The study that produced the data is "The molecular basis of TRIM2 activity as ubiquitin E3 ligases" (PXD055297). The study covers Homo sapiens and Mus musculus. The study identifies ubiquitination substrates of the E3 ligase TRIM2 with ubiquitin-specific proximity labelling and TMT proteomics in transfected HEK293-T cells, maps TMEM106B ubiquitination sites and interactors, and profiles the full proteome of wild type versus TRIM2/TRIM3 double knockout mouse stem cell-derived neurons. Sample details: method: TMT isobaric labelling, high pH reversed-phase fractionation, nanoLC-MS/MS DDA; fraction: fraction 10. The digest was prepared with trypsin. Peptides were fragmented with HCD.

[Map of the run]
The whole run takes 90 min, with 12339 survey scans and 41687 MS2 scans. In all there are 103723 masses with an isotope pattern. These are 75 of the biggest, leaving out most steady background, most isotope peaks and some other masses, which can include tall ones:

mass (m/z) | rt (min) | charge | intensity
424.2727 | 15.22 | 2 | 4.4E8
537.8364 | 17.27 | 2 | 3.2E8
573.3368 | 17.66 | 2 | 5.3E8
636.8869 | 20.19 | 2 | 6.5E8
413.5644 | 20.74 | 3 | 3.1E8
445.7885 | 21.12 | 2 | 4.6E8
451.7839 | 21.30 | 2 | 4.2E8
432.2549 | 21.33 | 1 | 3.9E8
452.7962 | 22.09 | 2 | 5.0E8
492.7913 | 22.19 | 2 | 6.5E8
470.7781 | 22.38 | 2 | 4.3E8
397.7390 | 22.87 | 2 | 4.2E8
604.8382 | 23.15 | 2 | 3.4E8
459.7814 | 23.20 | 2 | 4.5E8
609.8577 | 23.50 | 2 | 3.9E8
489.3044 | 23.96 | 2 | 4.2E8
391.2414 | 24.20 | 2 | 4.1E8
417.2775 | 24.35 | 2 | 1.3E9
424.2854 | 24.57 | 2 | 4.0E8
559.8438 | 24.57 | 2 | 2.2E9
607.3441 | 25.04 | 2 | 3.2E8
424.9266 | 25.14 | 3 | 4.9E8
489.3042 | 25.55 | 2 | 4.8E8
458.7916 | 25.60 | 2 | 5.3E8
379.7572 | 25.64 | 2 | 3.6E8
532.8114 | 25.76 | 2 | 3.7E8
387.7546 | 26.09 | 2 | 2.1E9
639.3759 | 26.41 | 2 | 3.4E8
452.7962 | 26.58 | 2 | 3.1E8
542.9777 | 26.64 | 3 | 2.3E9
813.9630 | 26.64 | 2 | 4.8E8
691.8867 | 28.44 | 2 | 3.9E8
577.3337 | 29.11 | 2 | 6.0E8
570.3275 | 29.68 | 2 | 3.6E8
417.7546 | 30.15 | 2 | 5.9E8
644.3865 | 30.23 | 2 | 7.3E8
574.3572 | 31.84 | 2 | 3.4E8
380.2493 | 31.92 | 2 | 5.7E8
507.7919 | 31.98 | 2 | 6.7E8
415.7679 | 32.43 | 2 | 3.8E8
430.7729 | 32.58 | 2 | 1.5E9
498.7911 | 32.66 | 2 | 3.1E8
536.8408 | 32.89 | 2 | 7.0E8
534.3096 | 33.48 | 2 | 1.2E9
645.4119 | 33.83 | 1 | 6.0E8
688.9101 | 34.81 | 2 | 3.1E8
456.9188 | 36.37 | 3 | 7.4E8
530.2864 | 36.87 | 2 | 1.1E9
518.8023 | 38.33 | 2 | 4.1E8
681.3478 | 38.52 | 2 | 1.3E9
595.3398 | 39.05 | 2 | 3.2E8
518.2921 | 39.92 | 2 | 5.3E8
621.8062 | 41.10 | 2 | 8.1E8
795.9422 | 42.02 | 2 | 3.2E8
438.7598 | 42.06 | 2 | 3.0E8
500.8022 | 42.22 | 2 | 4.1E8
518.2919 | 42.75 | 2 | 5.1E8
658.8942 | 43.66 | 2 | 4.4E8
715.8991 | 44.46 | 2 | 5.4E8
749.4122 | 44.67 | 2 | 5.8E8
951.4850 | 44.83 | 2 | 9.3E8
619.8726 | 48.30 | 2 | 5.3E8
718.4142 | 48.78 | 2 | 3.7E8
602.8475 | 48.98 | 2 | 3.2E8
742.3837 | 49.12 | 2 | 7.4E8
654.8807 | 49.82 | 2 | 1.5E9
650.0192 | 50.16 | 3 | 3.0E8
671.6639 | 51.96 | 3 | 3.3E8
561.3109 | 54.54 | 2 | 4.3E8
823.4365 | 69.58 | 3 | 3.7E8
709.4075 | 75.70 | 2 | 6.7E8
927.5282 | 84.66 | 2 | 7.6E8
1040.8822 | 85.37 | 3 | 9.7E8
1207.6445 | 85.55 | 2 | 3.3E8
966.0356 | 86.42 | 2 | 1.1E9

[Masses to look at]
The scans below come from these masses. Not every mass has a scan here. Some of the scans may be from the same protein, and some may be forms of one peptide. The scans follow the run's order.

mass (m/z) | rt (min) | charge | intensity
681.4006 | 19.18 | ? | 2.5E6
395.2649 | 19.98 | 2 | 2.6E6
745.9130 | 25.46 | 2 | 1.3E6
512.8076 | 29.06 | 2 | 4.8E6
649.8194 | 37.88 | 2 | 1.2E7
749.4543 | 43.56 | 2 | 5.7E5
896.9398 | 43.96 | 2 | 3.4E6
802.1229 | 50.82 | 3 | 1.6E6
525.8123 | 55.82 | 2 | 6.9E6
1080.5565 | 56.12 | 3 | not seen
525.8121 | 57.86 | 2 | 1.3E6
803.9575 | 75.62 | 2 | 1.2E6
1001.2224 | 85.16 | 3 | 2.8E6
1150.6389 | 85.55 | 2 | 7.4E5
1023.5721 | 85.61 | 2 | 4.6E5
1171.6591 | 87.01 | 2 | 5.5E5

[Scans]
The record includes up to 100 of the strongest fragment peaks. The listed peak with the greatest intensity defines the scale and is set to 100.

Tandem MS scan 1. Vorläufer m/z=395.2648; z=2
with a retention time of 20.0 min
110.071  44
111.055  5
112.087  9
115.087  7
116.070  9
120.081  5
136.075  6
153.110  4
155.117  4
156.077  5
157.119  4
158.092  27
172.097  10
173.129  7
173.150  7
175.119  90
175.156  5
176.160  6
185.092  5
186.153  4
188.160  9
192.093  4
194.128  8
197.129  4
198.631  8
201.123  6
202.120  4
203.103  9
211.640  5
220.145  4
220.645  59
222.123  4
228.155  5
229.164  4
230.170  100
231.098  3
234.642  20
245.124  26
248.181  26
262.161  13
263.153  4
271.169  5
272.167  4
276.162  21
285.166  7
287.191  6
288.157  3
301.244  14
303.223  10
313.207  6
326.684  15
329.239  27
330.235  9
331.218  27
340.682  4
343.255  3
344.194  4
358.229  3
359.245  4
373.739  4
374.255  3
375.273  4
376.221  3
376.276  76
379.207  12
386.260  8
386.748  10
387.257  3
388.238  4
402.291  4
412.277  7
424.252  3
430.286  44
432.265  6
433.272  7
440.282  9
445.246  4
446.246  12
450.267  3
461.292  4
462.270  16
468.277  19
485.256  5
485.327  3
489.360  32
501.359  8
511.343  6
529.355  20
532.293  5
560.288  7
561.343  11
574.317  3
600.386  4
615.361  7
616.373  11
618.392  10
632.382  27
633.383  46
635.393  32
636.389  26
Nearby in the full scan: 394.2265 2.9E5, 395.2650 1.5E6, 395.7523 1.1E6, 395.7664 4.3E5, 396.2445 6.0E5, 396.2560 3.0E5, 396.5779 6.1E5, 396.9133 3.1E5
Ion assignments: none made
Candidate: unknown

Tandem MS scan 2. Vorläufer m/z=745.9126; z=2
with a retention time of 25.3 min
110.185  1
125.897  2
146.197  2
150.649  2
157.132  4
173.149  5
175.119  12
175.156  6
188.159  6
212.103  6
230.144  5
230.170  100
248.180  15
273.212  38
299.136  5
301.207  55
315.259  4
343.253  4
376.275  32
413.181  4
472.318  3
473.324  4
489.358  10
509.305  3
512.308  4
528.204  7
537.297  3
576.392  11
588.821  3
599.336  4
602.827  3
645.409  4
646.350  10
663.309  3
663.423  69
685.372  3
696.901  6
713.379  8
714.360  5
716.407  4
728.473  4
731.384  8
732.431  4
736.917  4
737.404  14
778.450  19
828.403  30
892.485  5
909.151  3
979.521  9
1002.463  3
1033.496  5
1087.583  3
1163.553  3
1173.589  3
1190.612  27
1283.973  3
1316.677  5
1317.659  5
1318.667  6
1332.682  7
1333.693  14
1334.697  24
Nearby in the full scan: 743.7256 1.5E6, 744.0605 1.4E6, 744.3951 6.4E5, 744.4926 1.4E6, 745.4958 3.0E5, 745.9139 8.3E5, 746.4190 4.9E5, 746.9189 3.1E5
Ion assignments: 212.103 is int. PN | 230.170 is whole tag | 273.212 is a1 | 299.136 is int. PNS | 301.207 is b1 | 376.275 is y1 | 413.181 is int. PNSN | 489.358 is y2 | 512.308 is b3 | 528.204 is int. PNSNN(deam) | 576.392 is y3 | 599.336 is b4 | 645.409 is y4-H2O | 663.423 is y4 | 713.379 is b5 | 736.917 is parent-H2O++ | 737.404 is parent-NH3++ | 778.450 is y5 | 828.403 is b6 | 892.485 is y6 | 979.521 is y7 | 1002.463 is b8 | 1173.589 is y9-NH3 | 1190.612 is y9
Candidate: (tmt)-APNSNN(deam)SSIK(tmt) (prob. 0.99)
Source protein: Mitochondrial inner membrane protein OXA1L (Oxa1l, Q8BGA9)

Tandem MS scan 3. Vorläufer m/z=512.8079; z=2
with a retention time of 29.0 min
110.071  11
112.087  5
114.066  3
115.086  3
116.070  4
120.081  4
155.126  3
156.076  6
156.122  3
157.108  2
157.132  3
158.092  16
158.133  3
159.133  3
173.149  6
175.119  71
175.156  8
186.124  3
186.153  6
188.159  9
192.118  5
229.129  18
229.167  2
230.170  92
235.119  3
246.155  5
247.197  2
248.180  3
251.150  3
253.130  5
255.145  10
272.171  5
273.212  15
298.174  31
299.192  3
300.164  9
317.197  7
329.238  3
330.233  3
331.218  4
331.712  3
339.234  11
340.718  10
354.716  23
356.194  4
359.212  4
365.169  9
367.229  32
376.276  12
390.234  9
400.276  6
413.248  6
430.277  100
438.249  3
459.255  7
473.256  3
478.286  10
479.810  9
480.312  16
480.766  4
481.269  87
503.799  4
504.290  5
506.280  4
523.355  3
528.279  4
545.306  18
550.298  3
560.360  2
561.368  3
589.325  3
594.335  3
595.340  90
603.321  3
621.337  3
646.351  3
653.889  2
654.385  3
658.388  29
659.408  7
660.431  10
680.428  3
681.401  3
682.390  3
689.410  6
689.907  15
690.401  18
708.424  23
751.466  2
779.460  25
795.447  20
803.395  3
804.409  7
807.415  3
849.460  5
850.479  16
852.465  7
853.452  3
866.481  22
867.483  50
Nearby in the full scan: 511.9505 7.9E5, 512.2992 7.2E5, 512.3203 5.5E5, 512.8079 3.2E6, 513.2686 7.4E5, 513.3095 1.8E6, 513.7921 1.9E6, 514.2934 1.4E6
Ion assignments: 110.071 is Imm-H | 112.087 is Imm-R-NH3 | 157.108 is y1-H2O | 158.092 is y1-NH3 | 175.119 is y1 | 229.129 is y2-NH3 | 230.170 is whole tag | 246.155 is y2 | 300.164 is y3-NH3 | 317.197 is y3 | 339.234 is a1 | 354.716 is b4++ | 367.229 is b1 | 390.234 is b5++ | 413.248 is y4-NH3 | 430.277 is y4 | 480.312 is b2 | 503.799 is parent-H2O++ | 504.290 is parent-NH3++ | 528.279 is y5-NH3 | 545.306 is y5 | 595.340 is b3 | 658.388 is y6 | 680.428 is a4 | 708.424 is b4 | 751.466 is a5 | 779.460 is b5
Candidate: (tmt)-HLDLAAR (prob. 0.98)
Source protein: Mitochondrial inner membrane protein OXA1L (Oxa1l, Q8BGA9)

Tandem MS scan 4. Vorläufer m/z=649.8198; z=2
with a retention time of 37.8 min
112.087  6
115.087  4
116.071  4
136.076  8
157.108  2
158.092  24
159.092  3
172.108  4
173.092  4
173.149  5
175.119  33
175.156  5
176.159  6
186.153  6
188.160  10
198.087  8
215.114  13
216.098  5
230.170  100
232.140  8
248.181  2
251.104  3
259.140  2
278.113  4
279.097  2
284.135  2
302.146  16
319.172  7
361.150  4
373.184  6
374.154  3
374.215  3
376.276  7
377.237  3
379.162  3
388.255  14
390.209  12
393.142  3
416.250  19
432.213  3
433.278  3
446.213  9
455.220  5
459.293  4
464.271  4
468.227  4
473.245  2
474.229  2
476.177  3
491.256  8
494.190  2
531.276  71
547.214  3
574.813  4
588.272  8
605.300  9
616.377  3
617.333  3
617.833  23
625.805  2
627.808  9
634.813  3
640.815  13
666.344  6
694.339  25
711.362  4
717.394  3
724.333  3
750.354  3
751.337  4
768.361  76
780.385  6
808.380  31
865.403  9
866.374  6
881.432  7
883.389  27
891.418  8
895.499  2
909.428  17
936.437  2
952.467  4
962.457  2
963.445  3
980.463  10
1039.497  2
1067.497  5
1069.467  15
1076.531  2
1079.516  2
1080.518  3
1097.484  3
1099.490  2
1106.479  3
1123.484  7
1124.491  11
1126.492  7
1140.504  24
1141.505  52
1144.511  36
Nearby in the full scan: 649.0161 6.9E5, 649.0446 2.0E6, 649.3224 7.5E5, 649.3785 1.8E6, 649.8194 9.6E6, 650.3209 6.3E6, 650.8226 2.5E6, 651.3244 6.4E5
Ion assignments: 112.087 is Imm-R-NH3 | 136.076 is Imm-Y | 157.108 is y1-H2O | 158.092 is y1-NH3 | 159.092 is Imm-W | 173.092 is int. TA | 175.119 is y1 | 198.087 is int. NT-H2O | 215.114 is y2-NH3 | 216.098 is int. NT | 230.170 is whole tag | 232.140 is y2 | 251.104 is int. DY-CO | 278.113 is int. YN | 279.097 is int. DY | 302.146 is y3-NH3 | 319.172 is y3 | 361.150 is int. YNT-H2O | 373.184 is y4-NH3 | 379.162 is int. YNT | 388.255 is a1 | 390.209 is y4 | 393.142 is int. DYN | 416.250 is b1 | 473.245 is y5-H2O | 474.229 is y5-NH3 | 491.256 is y5 | 494.190 is int. DYNT | 531.276 is b2 | 588.272 is y6-NH3 | 605.300 is y6 | 640.815 is parent-H2O++ | 666.344 is a3 | 694.339 is b3 | 750.354 is y7-H2O | 751.337 is y7-NH3 | 768.361 is y7 | 780.385 is a4 | 808.380 is b4 | 881.432 is a5 | 883.389 is y8 | 891.418 is b5-H2O | 909.428 is b5 | 952.467 is a6 | 962.457 is b6-H2O | 963.445 is b6-NH3 | 980.463 is b6 | 1039.497 is a7 | 1067.497 is b7
Candidate: (tmt)-WDYNTASGR (prob. 0.99)
Source protein: LOC72520 protein (LOC72520, Q811J2)

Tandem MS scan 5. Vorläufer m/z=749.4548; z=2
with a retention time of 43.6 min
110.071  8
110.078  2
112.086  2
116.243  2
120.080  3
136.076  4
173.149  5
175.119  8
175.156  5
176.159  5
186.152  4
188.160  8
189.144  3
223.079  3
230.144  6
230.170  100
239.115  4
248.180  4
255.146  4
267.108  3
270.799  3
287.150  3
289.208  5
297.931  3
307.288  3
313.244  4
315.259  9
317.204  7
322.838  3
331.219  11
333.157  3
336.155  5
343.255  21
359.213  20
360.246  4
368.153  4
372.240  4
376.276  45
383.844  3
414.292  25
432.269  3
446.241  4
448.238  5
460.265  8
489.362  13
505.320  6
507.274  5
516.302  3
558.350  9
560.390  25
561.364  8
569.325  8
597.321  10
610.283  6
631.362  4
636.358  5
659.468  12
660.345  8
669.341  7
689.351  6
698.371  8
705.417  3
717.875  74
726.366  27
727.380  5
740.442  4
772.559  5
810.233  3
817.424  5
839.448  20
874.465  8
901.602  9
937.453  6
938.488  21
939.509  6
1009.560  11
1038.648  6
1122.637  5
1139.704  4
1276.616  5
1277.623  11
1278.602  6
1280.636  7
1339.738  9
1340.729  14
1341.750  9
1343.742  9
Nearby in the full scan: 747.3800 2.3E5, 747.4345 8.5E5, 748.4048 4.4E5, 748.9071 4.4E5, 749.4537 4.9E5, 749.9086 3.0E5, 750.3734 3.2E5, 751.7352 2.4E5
Ion assignments: 110.071 is Imm-H | 230.170 is whole tag | 331.219 is a1 | 359.213 is b1 | 376.276 is y1 | 432.269 is a2 | 460.265 is b2 | 489.362 is y2 | 560.390 is y3 | 569.325 is a3 | 597.321 is b3 | 659.468 is y4 | 698.371 is a4 | 726.366 is b4 | 740.442 is parent-H2O++ | 772.559 is y5 | 839.448 is b5 | 901.602 is y6 | 1009.560 is b7 | 1038.648 is y7 | 1122.637 is b8 | 1139.704 is y8
Candidate: (tmt)-ETHEIVALK(tmt) (prob. 0.85); or (tmt)-ETHEIVAIK(tmt) (prob. 0.15)
Source protein: Cyclin-dependent kinase 5 (Cdk5, P49615) (or a close relative)

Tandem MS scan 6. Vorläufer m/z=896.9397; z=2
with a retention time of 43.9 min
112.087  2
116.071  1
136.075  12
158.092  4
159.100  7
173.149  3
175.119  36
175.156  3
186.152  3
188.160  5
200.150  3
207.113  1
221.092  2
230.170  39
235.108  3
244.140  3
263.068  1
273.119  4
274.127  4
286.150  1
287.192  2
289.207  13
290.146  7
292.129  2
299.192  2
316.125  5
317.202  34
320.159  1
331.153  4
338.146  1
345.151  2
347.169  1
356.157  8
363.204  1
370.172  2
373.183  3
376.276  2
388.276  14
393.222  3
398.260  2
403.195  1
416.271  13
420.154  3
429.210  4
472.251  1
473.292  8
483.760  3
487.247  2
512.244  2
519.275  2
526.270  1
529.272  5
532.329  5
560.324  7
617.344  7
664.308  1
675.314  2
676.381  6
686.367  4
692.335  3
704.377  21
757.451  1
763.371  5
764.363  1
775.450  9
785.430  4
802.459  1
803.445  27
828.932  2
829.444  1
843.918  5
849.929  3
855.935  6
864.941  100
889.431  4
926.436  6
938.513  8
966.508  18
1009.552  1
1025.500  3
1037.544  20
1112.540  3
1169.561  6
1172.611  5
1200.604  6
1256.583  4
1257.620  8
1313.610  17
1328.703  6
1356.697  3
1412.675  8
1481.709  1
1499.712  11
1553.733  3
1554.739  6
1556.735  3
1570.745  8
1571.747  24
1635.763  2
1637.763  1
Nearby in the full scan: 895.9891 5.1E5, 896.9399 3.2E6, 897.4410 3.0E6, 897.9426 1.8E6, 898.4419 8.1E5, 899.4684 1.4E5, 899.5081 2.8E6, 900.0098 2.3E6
Ion assignments: 112.087 is Imm-R-NH3 | 136.075 is Imm-Y | 158.092 is y1-NH3 | 175.119 is y1 | 230.170 is whole tag | 273.119 is y2-NH3 | 289.207 is a1 | 290.146 is y2 | 292.129 is int. AYG | 317.202 is b1 | 320.159 is int. YGV | 373.183 is y3-CH4SO | 388.276 is a2 | 398.260 is b2-H2O | 416.271 is b2 | 420.154 is y3-NH3 | 472.251 is y4-CH4SO | 473.292 is b3 | 529.272 is y5-CH4SO | 532.329 is a4 | 560.324 is b4 | 617.344 is b5 | 676.381 is a6 | 686.367 is b6-H2O | 692.335 is y6-CH4SO | 704.377 is b6 | 763.371 is y7-CH4SO | 775.450 is a7 | 785.430 is b7-H2O | 803.445 is b7 | 864.941 is parent-CH4SO++ | 926.436 is y8-CH4SO | 938.513 is a8 | 966.508 is b8 | 1009.552 is a9 | 1025.500 is y9-CH4SO | 1037.544 is b9 | 1112.540 is y10-CH4SO | 1169.561 is y11-CH4SO | 1172.611 is a10 | 1200.604 is b10 | 1256.583 is y12-CH4SO | 1257.620 is b11 | 1313.610 is y13-CH4SO | 1328.703 is a12 | 1356.697 is b12 | 1412.675 is y14-CH4SO
Candidate: (tmt)-SVGSGSVYAYGVM(ox)DR (prob. 0.99)
Source protein: Proteasome subunit beta type-5 (PSMB5, P28074, Homo sapiens)

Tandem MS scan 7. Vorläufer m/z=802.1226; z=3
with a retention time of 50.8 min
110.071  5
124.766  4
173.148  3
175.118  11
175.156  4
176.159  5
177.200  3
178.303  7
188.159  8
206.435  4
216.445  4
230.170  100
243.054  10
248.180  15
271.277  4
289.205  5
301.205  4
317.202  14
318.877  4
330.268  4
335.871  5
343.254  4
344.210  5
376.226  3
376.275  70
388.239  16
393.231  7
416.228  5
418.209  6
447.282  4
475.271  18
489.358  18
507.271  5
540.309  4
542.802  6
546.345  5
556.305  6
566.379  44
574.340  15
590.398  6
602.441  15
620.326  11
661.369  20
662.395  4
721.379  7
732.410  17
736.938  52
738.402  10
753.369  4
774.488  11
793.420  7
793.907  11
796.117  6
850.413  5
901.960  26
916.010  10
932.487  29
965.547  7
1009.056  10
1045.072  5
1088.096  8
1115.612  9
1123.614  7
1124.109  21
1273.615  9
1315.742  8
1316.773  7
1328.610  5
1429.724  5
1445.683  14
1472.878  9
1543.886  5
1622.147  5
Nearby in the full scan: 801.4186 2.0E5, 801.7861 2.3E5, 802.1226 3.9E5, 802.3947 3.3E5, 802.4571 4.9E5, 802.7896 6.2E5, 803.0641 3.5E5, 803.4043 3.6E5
Ion assignments: 230.170 is whole tag | 289.205 is a1 | 317.202 is b1 | 376.275 is y1 | 388.239 is b2 | 447.282 is a3 | 475.271 is b3 | 489.358 is y2 | 546.345 is a4 | 566.379 is y6++ | 574.340 is b4 | 602.441 is y3 | 661.369 is b5 | 732.410 is b6 | 736.938 is y9++ | 774.488 is y5 | 796.117 is parent-H2O+++ | 901.960 is b14++ | 916.010 is y13++ | 932.487 is b8 | 965.547 is y14++ | 1009.056 is y15++ | 1273.615 is b11 | 1472.878 is y9
Candidate: (tmt)-SASVSAAEPEDK(tmt)GDIIK(tmt) (prob. 0.99)
Source protein: Intermembrane lipid transfer protein VPS13A (Vps13a, Q5H8C4)

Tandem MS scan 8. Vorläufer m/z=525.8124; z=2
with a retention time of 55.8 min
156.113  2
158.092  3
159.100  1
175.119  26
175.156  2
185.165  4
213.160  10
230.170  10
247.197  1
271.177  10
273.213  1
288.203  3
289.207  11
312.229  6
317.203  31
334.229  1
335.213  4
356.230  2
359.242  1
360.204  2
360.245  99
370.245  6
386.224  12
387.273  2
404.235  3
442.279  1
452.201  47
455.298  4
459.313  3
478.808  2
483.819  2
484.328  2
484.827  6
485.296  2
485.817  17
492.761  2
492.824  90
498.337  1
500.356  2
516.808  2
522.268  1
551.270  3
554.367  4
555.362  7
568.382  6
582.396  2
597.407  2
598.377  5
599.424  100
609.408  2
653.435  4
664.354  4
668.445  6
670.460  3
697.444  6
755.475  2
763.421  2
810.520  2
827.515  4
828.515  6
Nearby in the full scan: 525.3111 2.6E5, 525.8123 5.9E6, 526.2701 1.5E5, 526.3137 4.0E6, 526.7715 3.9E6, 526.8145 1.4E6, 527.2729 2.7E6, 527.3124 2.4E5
Ion assignments: 158.092 is y1-NH3 | 175.119 is y1 | 230.170 is whole tag | 271.177 is y2-NH3 | 288.203 is y2 | 289.207 is a1 | 317.203 is b1 | 370.245 is y3-NH3 | 387.273 is y3 | 500.356 is y4 | 516.808 is parent-H2O++ | 551.270 is b3 | 664.354 is b4 | 763.421 is b5
Candidate: (tmt)-SM(ox)SIVLR (prob. 0.80); or (tmt)-SSM(ox)IVLR (prob. 0.15)
Source protein: Intermembrane lipid transfer protein VPS13A (Vps13a, Q5H8C4), if the peptide is right

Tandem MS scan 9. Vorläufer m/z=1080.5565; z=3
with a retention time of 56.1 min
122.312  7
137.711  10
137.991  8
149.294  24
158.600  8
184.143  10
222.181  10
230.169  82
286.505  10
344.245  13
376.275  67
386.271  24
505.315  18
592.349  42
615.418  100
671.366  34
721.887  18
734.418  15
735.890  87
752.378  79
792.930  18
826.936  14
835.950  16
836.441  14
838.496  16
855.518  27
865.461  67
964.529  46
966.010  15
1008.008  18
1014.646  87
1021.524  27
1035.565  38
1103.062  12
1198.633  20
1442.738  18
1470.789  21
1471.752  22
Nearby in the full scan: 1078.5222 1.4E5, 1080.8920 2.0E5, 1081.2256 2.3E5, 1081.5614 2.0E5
Ion assignments: 230.169 is whole tag | 376.275 is y1 | 386.271 is b1 | 505.315 is y2 | 592.349 is y3 | 671.366 is b11++ | 735.890 is b12++ | 752.378 is y4 | 826.936 is b14-H2O++ | 835.950 is b14++ | 838.496 is b6-NH3 | 855.518 is b6 | 865.461 is y5 | 964.529 is y6 | 1021.524 is b17++ | 1035.565 is y7 | 1103.062 is b18++ | 1198.633 is y8 | 1470.789 is b12
Candidate: (tmt)-RPVSVSPSSSQEISENQYAVIC(cam)SEK(tmt) (prob. 0.99)
Source protein: Syntaxin-binding protein 5 (Stxbp5, Q8K400)

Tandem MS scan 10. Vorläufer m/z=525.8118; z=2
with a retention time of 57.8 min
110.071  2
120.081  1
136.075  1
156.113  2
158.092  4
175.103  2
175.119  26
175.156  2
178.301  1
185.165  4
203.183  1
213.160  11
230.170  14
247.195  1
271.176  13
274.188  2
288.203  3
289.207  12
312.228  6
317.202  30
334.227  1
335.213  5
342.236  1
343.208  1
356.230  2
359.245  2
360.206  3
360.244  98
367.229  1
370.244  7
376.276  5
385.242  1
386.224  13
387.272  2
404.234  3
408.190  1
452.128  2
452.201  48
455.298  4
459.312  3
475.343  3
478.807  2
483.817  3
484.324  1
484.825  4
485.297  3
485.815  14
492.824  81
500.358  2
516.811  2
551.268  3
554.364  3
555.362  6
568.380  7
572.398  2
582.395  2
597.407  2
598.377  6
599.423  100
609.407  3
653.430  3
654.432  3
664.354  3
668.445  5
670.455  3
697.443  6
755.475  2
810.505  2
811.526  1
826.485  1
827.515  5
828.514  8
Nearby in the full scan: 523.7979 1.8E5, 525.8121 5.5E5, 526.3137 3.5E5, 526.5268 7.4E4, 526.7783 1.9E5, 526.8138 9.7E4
Ion assignments: 158.092 is y1-NH3 | 175.119 is y1 | 230.170 is whole tag | 271.176 is y2-NH3 | 288.203 is y2 | 289.207 is a1 | 317.202 is b1 | 370.244 is y3-NH3 | 387.272 is y3 | 500.358 is y4 | 516.811 is parent-H2O++ | 551.268 is b3 | 664.354 is b4
Candidate: (tmt)-SM(ox)SIVLR (prob. 0.95)
Source protein: Intermembrane lipid transfer protein VPS13A (Vps13a, Q5H8C4)

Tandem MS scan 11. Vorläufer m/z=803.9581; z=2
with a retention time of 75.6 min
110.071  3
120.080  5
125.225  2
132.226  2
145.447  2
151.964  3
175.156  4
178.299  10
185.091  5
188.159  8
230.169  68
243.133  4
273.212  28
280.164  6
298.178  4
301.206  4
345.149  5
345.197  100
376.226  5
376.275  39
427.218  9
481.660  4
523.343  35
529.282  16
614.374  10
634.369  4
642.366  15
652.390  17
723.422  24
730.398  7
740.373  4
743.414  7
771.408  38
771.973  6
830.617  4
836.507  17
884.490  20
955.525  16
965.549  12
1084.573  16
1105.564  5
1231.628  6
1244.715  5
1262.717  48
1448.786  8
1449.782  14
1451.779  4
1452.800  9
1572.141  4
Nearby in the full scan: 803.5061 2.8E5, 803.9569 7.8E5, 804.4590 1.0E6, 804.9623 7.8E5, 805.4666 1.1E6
Ion assignments: 120.080 is Imm-F | 185.091 is int. PS | 230.169 is whole tag | 243.133 is int. LE | 280.164 is int. PSL-H2O | 298.178 is int. PSL | 345.197 is b1 | 376.275 is y1 | 427.218 is int. PSLE | 523.343 is y2 | 529.282 is b3 | 614.374 is a4 | 634.369 is y3-H2O | 642.366 is b4 | 652.390 is y3 | 723.422 is y4 | 743.414 is a5 | 771.408 is b5 | 836.507 is y5 | 884.490 is b6 | 955.525 is b7 | 965.549 is y6 | 1084.573 is b8 | 1231.628 is b9 | 1244.715 is y9-H2O | 1262.717 is y9
Candidate: (tmt)-DPSLELAEFK(tmt) (prob. 0.99)
Source protein: Intermembrane lipid transfer protein VPS13A (Vps13a, Q5H8C4)

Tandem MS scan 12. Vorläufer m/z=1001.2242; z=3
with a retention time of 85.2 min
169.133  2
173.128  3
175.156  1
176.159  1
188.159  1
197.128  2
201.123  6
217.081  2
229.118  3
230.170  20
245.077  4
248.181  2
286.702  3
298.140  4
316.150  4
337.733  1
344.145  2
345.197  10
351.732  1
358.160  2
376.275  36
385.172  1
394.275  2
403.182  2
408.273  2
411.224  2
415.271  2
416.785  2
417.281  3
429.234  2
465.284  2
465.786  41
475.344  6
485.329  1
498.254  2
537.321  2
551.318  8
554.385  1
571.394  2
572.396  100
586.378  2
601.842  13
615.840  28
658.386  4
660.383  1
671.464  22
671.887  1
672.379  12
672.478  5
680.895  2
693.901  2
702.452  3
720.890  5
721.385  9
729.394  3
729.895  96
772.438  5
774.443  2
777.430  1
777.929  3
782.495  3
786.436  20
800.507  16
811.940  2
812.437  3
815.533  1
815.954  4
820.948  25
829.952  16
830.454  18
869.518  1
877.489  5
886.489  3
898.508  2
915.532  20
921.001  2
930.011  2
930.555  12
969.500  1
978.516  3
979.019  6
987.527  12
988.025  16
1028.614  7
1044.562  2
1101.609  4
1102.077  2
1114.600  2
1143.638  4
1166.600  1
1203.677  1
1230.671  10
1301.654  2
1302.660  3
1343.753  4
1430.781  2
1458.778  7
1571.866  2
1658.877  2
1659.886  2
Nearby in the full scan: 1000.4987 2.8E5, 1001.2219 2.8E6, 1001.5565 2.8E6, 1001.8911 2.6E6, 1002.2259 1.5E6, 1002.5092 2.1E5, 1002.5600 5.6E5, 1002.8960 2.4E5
Ion assignments: 169.133 is int. VP-CO | 173.128 is int. LS-CO | 197.128 is int. VP | 201.123 is int. LS | 217.081 is int. N(deam)E-CO | 229.118 is int. LD | 230.170 is whole tag | 245.077 is int. N(deam)E | 286.702 is y3++ | 298.140 is int. DLS-H2O | 316.150 is int. DLS | 344.145 is int. DLN(deam) | 345.197 is b1 | 351.732 is b2++ | 358.160 is int. ELD | 376.275 is y1 | 403.182 is int. SLSD | 408.273 is b3++ | 429.234 is int. LDLS | 465.786 is b4++ | 475.344 is y2 | 551.318 is b6++ | 554.385 is y3-H2O | 572.396 is y3 | 586.378 is int. K(tmt)LD | 615.840 is b7++ | 671.464 is y4 | 672.379 is b8++ | 702.452 is b2 | 720.890 is b9-H2O++ | 721.385 is b9-NH3++ | 729.895 is b9++ | 772.438 is y12++ | 777.430 is b10-H2O++ | 777.929 is b10-NH3++ | 782.495 is y5-H2O | 786.436 is b10++ | 800.507 is y5 | 815.533 is b3 | 820.948 is b11-H2O++ | 829.952 is b11++ | 830.454 is b11++ isotope | 877.489 is b12-H2O++ | 886.489 is b12++ | 898.508 is y6-NH3 | 915.532 is y6 | 921.001 is b13-H2O++ | 930.011 is b13++ | 930.555 is b4 | 978.516 is b14-H2O++ | 979.019 is b14-NH3++ | 987.527 is b14++ | 988.025 is b14++ isotope | 1028.614 is y7 | 1143.638 is y8 | 1230.671 is b7 | 1343.753 is b8 | 1430.781 is y11 | 1458.778 is b9 | 1571.866 is b10 | 1658.877 is b11 | 1659.886 is b11 isotope
Candidate: (tmt)-DK(tmt)LDGNELDLSLSDLN(deam)EVPVK(tmt) (prob. 0.95)
Source protein: Leucine-rich repeat-containing protein 59 (Lrrc59, Q922Q8)

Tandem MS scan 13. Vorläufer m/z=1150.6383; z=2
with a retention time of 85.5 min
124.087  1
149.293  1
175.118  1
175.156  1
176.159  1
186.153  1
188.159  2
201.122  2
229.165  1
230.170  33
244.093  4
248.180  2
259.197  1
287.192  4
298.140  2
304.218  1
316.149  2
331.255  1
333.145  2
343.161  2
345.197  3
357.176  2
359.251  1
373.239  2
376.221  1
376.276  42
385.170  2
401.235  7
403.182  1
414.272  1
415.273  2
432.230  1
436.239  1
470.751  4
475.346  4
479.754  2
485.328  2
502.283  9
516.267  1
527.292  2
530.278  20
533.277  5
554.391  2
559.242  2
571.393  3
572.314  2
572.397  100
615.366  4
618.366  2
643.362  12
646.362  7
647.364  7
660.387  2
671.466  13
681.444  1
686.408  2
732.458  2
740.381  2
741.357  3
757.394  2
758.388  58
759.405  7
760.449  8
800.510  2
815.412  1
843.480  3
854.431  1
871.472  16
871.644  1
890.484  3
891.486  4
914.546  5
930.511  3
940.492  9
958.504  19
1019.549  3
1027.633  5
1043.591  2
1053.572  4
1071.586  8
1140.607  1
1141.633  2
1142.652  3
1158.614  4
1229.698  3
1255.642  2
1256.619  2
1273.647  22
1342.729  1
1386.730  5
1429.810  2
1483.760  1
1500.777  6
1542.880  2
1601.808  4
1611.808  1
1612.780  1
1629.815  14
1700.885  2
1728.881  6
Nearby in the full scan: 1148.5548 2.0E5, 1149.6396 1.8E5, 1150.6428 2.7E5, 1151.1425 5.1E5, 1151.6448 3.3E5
Compared with scan 12, this peptide measures about 701.39 Da lighter. Recurring here: scan 12's y1, y2, y3, y4 and y5.
Ion assignments: 201.122 is int. LS | 230.170 is whole tag | 244.093 is int. NE | 259.197 is a1 | 287.192 is b1 | 298.140 is int. DLS-H2O | 316.149 is int. DLS | 343.161 is int. DLN | 357.176 is int. NEL | 359.251 is y1-NH3 | 373.239 is a2 | 376.276 is y1 | 401.235 is b2 | 403.182 is int. SLSD | 475.346 is y2 | 502.283 is a3 | 530.278 is b3 | 572.397 is y3 | 615.366 is a4 | 643.362 is b4 | 671.466 is y4 | 740.381 is b5-H2O | 741.357 is b5-NH3 | 758.388 is b5 | 800.510 is y5 | 843.480 is a6 | 871.472 is b6 | 914.546 is y6 | 930.511 is a7 | 940.492 is b7-H2O | 958.504 is b7 | 1027.633 is y7 | 1043.591 is a8 | 1053.572 is b8-H2O | 1071.586 is b8 | 1140.607 is b9-H2O | 1141.633 is parent-H2O++ | 1142.652 is y8 | 1158.614 is b9 | 1229.698 is y9 | 1255.642 is b10-H2O | 1256.619 is b10-NH3 | 1273.647 is b10 | 1386.730 is b11 | 1429.810 is y11 | 1483.760 is b12-NH3 | 1500.777 is b12 | 1611.808 is b13-H2O | 1612.780 is b13-NH3 | 1629.815 is b13 | 1700.885 is a14 | 1728.881 is b14
Candidate: (tmt)-GNELDLSLSDLNEVPVK(tmt) (prob. 0.99)
Source protein: Leucine-rich repeat-containing protein 59 (Lrrc59, Q922Q8)

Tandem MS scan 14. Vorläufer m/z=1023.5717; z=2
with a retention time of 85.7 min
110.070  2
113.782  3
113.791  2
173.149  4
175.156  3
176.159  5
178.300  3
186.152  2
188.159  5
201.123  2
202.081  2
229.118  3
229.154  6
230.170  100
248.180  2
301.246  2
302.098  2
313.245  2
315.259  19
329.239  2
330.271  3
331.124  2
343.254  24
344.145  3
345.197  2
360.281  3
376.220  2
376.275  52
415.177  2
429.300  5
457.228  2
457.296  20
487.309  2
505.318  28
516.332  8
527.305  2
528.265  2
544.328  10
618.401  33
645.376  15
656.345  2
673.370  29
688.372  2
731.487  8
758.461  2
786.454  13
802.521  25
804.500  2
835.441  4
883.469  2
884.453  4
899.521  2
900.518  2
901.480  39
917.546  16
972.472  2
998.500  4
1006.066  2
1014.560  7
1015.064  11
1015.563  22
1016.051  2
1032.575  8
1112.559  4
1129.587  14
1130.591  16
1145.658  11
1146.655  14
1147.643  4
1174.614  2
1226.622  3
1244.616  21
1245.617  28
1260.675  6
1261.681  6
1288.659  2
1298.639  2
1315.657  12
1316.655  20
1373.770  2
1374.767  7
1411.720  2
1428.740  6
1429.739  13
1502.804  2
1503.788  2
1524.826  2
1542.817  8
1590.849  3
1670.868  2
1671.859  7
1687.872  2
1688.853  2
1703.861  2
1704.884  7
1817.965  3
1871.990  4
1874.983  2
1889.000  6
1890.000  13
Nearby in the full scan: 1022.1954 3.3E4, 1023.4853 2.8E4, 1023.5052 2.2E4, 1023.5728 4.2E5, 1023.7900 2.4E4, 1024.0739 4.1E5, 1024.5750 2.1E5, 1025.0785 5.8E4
Ion assignments: 201.123 is int. LD-CO | 202.081 is int. NS | 229.118 is int. LD | 230.170 is whole tag | 302.098 is int. DDA | 315.259 is a1 | 331.124 is int. NSE | 343.254 is b1 | 344.145 is int. DLD | 376.275 is y1 | 429.300 is a2 | 457.228 is int. LDLD | 457.296 is b2 | 487.309 is y2-H2O | 505.318 is y2 | 516.332 is a3 | 527.305 is b3-NH3 | 544.328 is b3 | 618.401 is y3 | 645.376 is a4 | 656.345 is b4-NH3 | 673.370 is b4 | 731.487 is y4 | 758.461 is a5 | 786.454 is b5 | 802.521 is y5 | 883.469 is b6-H2O | 884.453 is b6-NH3 | 900.518 is y6-NH3 | 901.480 is b6 | 917.546 is y6 | 1014.560 is b7 | 1015.064 is parent-NH3++ | 1015.563 is parent-NH3++ isotope | 1032.575 is y7 | 1112.559 is b8-NH3 | 1129.587 is b8 | 1130.591 is b8 isotope | 1145.658 is y8 | 1146.655 is y8 isotope | 1244.616 is b9 | 1245.617 is b9 isotope | 1260.675 is y9 | 1261.681 is y9 isotope | 1298.639 is b10-NH3 | 1315.657 is b10 | 1373.770 is y10 | 1411.720 is b11-NH3 | 1428.740 is b11 | 1502.804 is y11 | 1670.868 is b13
Candidate: (tmt)-LNSELDLDDAILEK(tmt) (prob. 0.99)
Source protein: Required for meiotic nuclear division protein 1 homolog (Rmnd1, Q8CI78)

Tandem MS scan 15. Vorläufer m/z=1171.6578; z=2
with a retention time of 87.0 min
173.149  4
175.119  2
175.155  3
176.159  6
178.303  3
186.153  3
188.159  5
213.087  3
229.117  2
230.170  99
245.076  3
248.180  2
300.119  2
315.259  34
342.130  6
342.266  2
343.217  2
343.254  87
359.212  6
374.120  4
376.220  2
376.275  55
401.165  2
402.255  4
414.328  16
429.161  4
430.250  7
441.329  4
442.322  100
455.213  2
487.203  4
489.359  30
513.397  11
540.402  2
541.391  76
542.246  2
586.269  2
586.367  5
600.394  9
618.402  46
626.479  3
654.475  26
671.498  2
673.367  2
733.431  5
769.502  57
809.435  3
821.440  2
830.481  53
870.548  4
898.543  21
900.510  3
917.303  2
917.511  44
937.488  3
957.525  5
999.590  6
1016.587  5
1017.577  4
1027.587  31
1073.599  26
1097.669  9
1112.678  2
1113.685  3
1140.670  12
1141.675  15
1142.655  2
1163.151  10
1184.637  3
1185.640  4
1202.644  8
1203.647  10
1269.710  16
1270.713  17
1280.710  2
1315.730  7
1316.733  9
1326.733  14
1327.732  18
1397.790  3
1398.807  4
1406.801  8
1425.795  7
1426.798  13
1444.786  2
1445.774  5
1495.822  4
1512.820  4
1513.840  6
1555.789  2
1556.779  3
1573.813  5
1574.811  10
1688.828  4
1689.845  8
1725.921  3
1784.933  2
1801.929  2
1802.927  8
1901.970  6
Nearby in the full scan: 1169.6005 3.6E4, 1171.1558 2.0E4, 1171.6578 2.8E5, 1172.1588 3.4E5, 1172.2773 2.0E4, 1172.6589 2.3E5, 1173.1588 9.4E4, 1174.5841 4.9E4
Ion assignments: 213.087 is int. PD | 229.117 is int. LD | 230.170 is whole tag | 245.076 is int. DE | 300.119 is int. SPD | 315.259 is a1 | 342.130 is int. PDE | 343.254 is b1 | 374.120 is int. DEE | 376.275 is y1 | 414.328 is a2 | 429.161 is int. SPDE | 442.322 is b2 | 455.213 is int. PDEL | 487.203 is int. LDEE | 489.359 is y2 | 513.397 is a3 | 541.391 is b3 | 600.394 is y3-H2O | 618.402 is y3 | 626.479 is a4 | 654.475 is b4 | 733.431 is y4 | 769.502 is b5 | 830.481 is y5 | 870.548 is a6 | 898.543 is b6 | 917.511 is y6 | 999.590 is a7 | 1016.587 is y7 | 1027.587 is b7 | 1073.599 is y8 | 1112.678 is a8 | 1113.685 is a8 isotope | 1140.670 is b8 | 1141.675 is b8 isotope | 1163.151 is parent-NH3++ | 1184.637 is y9-H2O | 1185.640 is y9-H2O isotope | 1202.644 is y9 | 1203.647 is y9 isotope | 1269.710 is b9 | 1270.713 is b9 isotope | 1315.730 is y10 | 1316.733 is y10 isotope | 1326.733 is b10 | 1327.732 is b10 isotope | 1425.795 is b11 | 1556.779 is y12-NH3 | 1573.813 is y12 | 1688.828 is y13 | 1801.929 is y14
Candidate: (tmt)-LVVLDEELEGVSPDELK(tmt) (prob. 0.99)
Source protein: Glia maturation factor beta (Gmfb, Q9CQI3)

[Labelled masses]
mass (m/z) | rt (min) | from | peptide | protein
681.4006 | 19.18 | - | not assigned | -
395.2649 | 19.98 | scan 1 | not assigned | -
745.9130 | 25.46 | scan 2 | (tmt)-APNSNN(deam)SSIK(tmt) | Oxa1l
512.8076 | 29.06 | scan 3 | (tmt)-HLDLAAR | Oxa1l
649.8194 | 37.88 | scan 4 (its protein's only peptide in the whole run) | (tmt)-WDYNTASGR | LOC72520 protein (Q811J2) (rests on one peptide)
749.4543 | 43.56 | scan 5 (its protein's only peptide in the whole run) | (tmt)-ETHEIVALK(tmt) | Cdk5 (or a close relative) (rests on one peptide)
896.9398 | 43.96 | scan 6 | (tmt)-SVGSGSVYAYGVM(ox)DR | PSMB5
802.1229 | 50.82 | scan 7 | (tmt)-SASVSAAEPEDK(tmt)GDIIK(tmt) | Vps13a
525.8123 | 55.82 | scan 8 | (tmt)-SM(ox)SIVLR (uncertain) | Vps13a, if the peptide is right
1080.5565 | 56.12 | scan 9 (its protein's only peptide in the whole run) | (tmt)-RPVSVSPSSSQEISENQYAVIC(cam)SEK(tmt) | Stxbp5 (rests on one peptide)
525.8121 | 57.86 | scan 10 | (tmt)-SM(ox)SIVLR | Vps13a
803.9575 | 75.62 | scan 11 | (tmt)-DPSLELAEFK(tmt) | Vps13a
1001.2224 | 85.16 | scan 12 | (tmt)-DK(tmt)LDGNELDLSLSDLN(deam)EVPVK(tmt) | Lrrc59
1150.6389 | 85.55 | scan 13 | (tmt)-GNELDLSLSDLNEVPVK(tmt) | Lrrc59
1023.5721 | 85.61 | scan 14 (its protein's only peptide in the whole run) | (tmt)-LNSELDLDDAILEK(tmt) | Rmnd1 (rests on one peptide)
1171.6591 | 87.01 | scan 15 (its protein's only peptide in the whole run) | (tmt)-LVVLDEELEGVSPDELK(tmt) | Gmfb (rests on one peptide)

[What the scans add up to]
- Scans 2 and 3: 2 peptides of Mitochondrial inner membrane protein OXA1L (Oxa1l, Q8BGA9). These scans cover residues 383-389 and 412-421 of its 433 residues.
- Scans 7, 10 and 11: 3 peptides of Intermembrane lipid transfer protein VPS13A (Vps13a, Q5H8C4). These scans cover residues 495-501, 1017-1033 and 1416-1425 of its 3166 residues. Scan 8 may belong here too.
- Scans 12 and 13: 2 peptides of Leucine-rich repeat-containing protein 59 (Lrrc59, Q922Q8). These scans cover residues 13-33 of its 307 residues.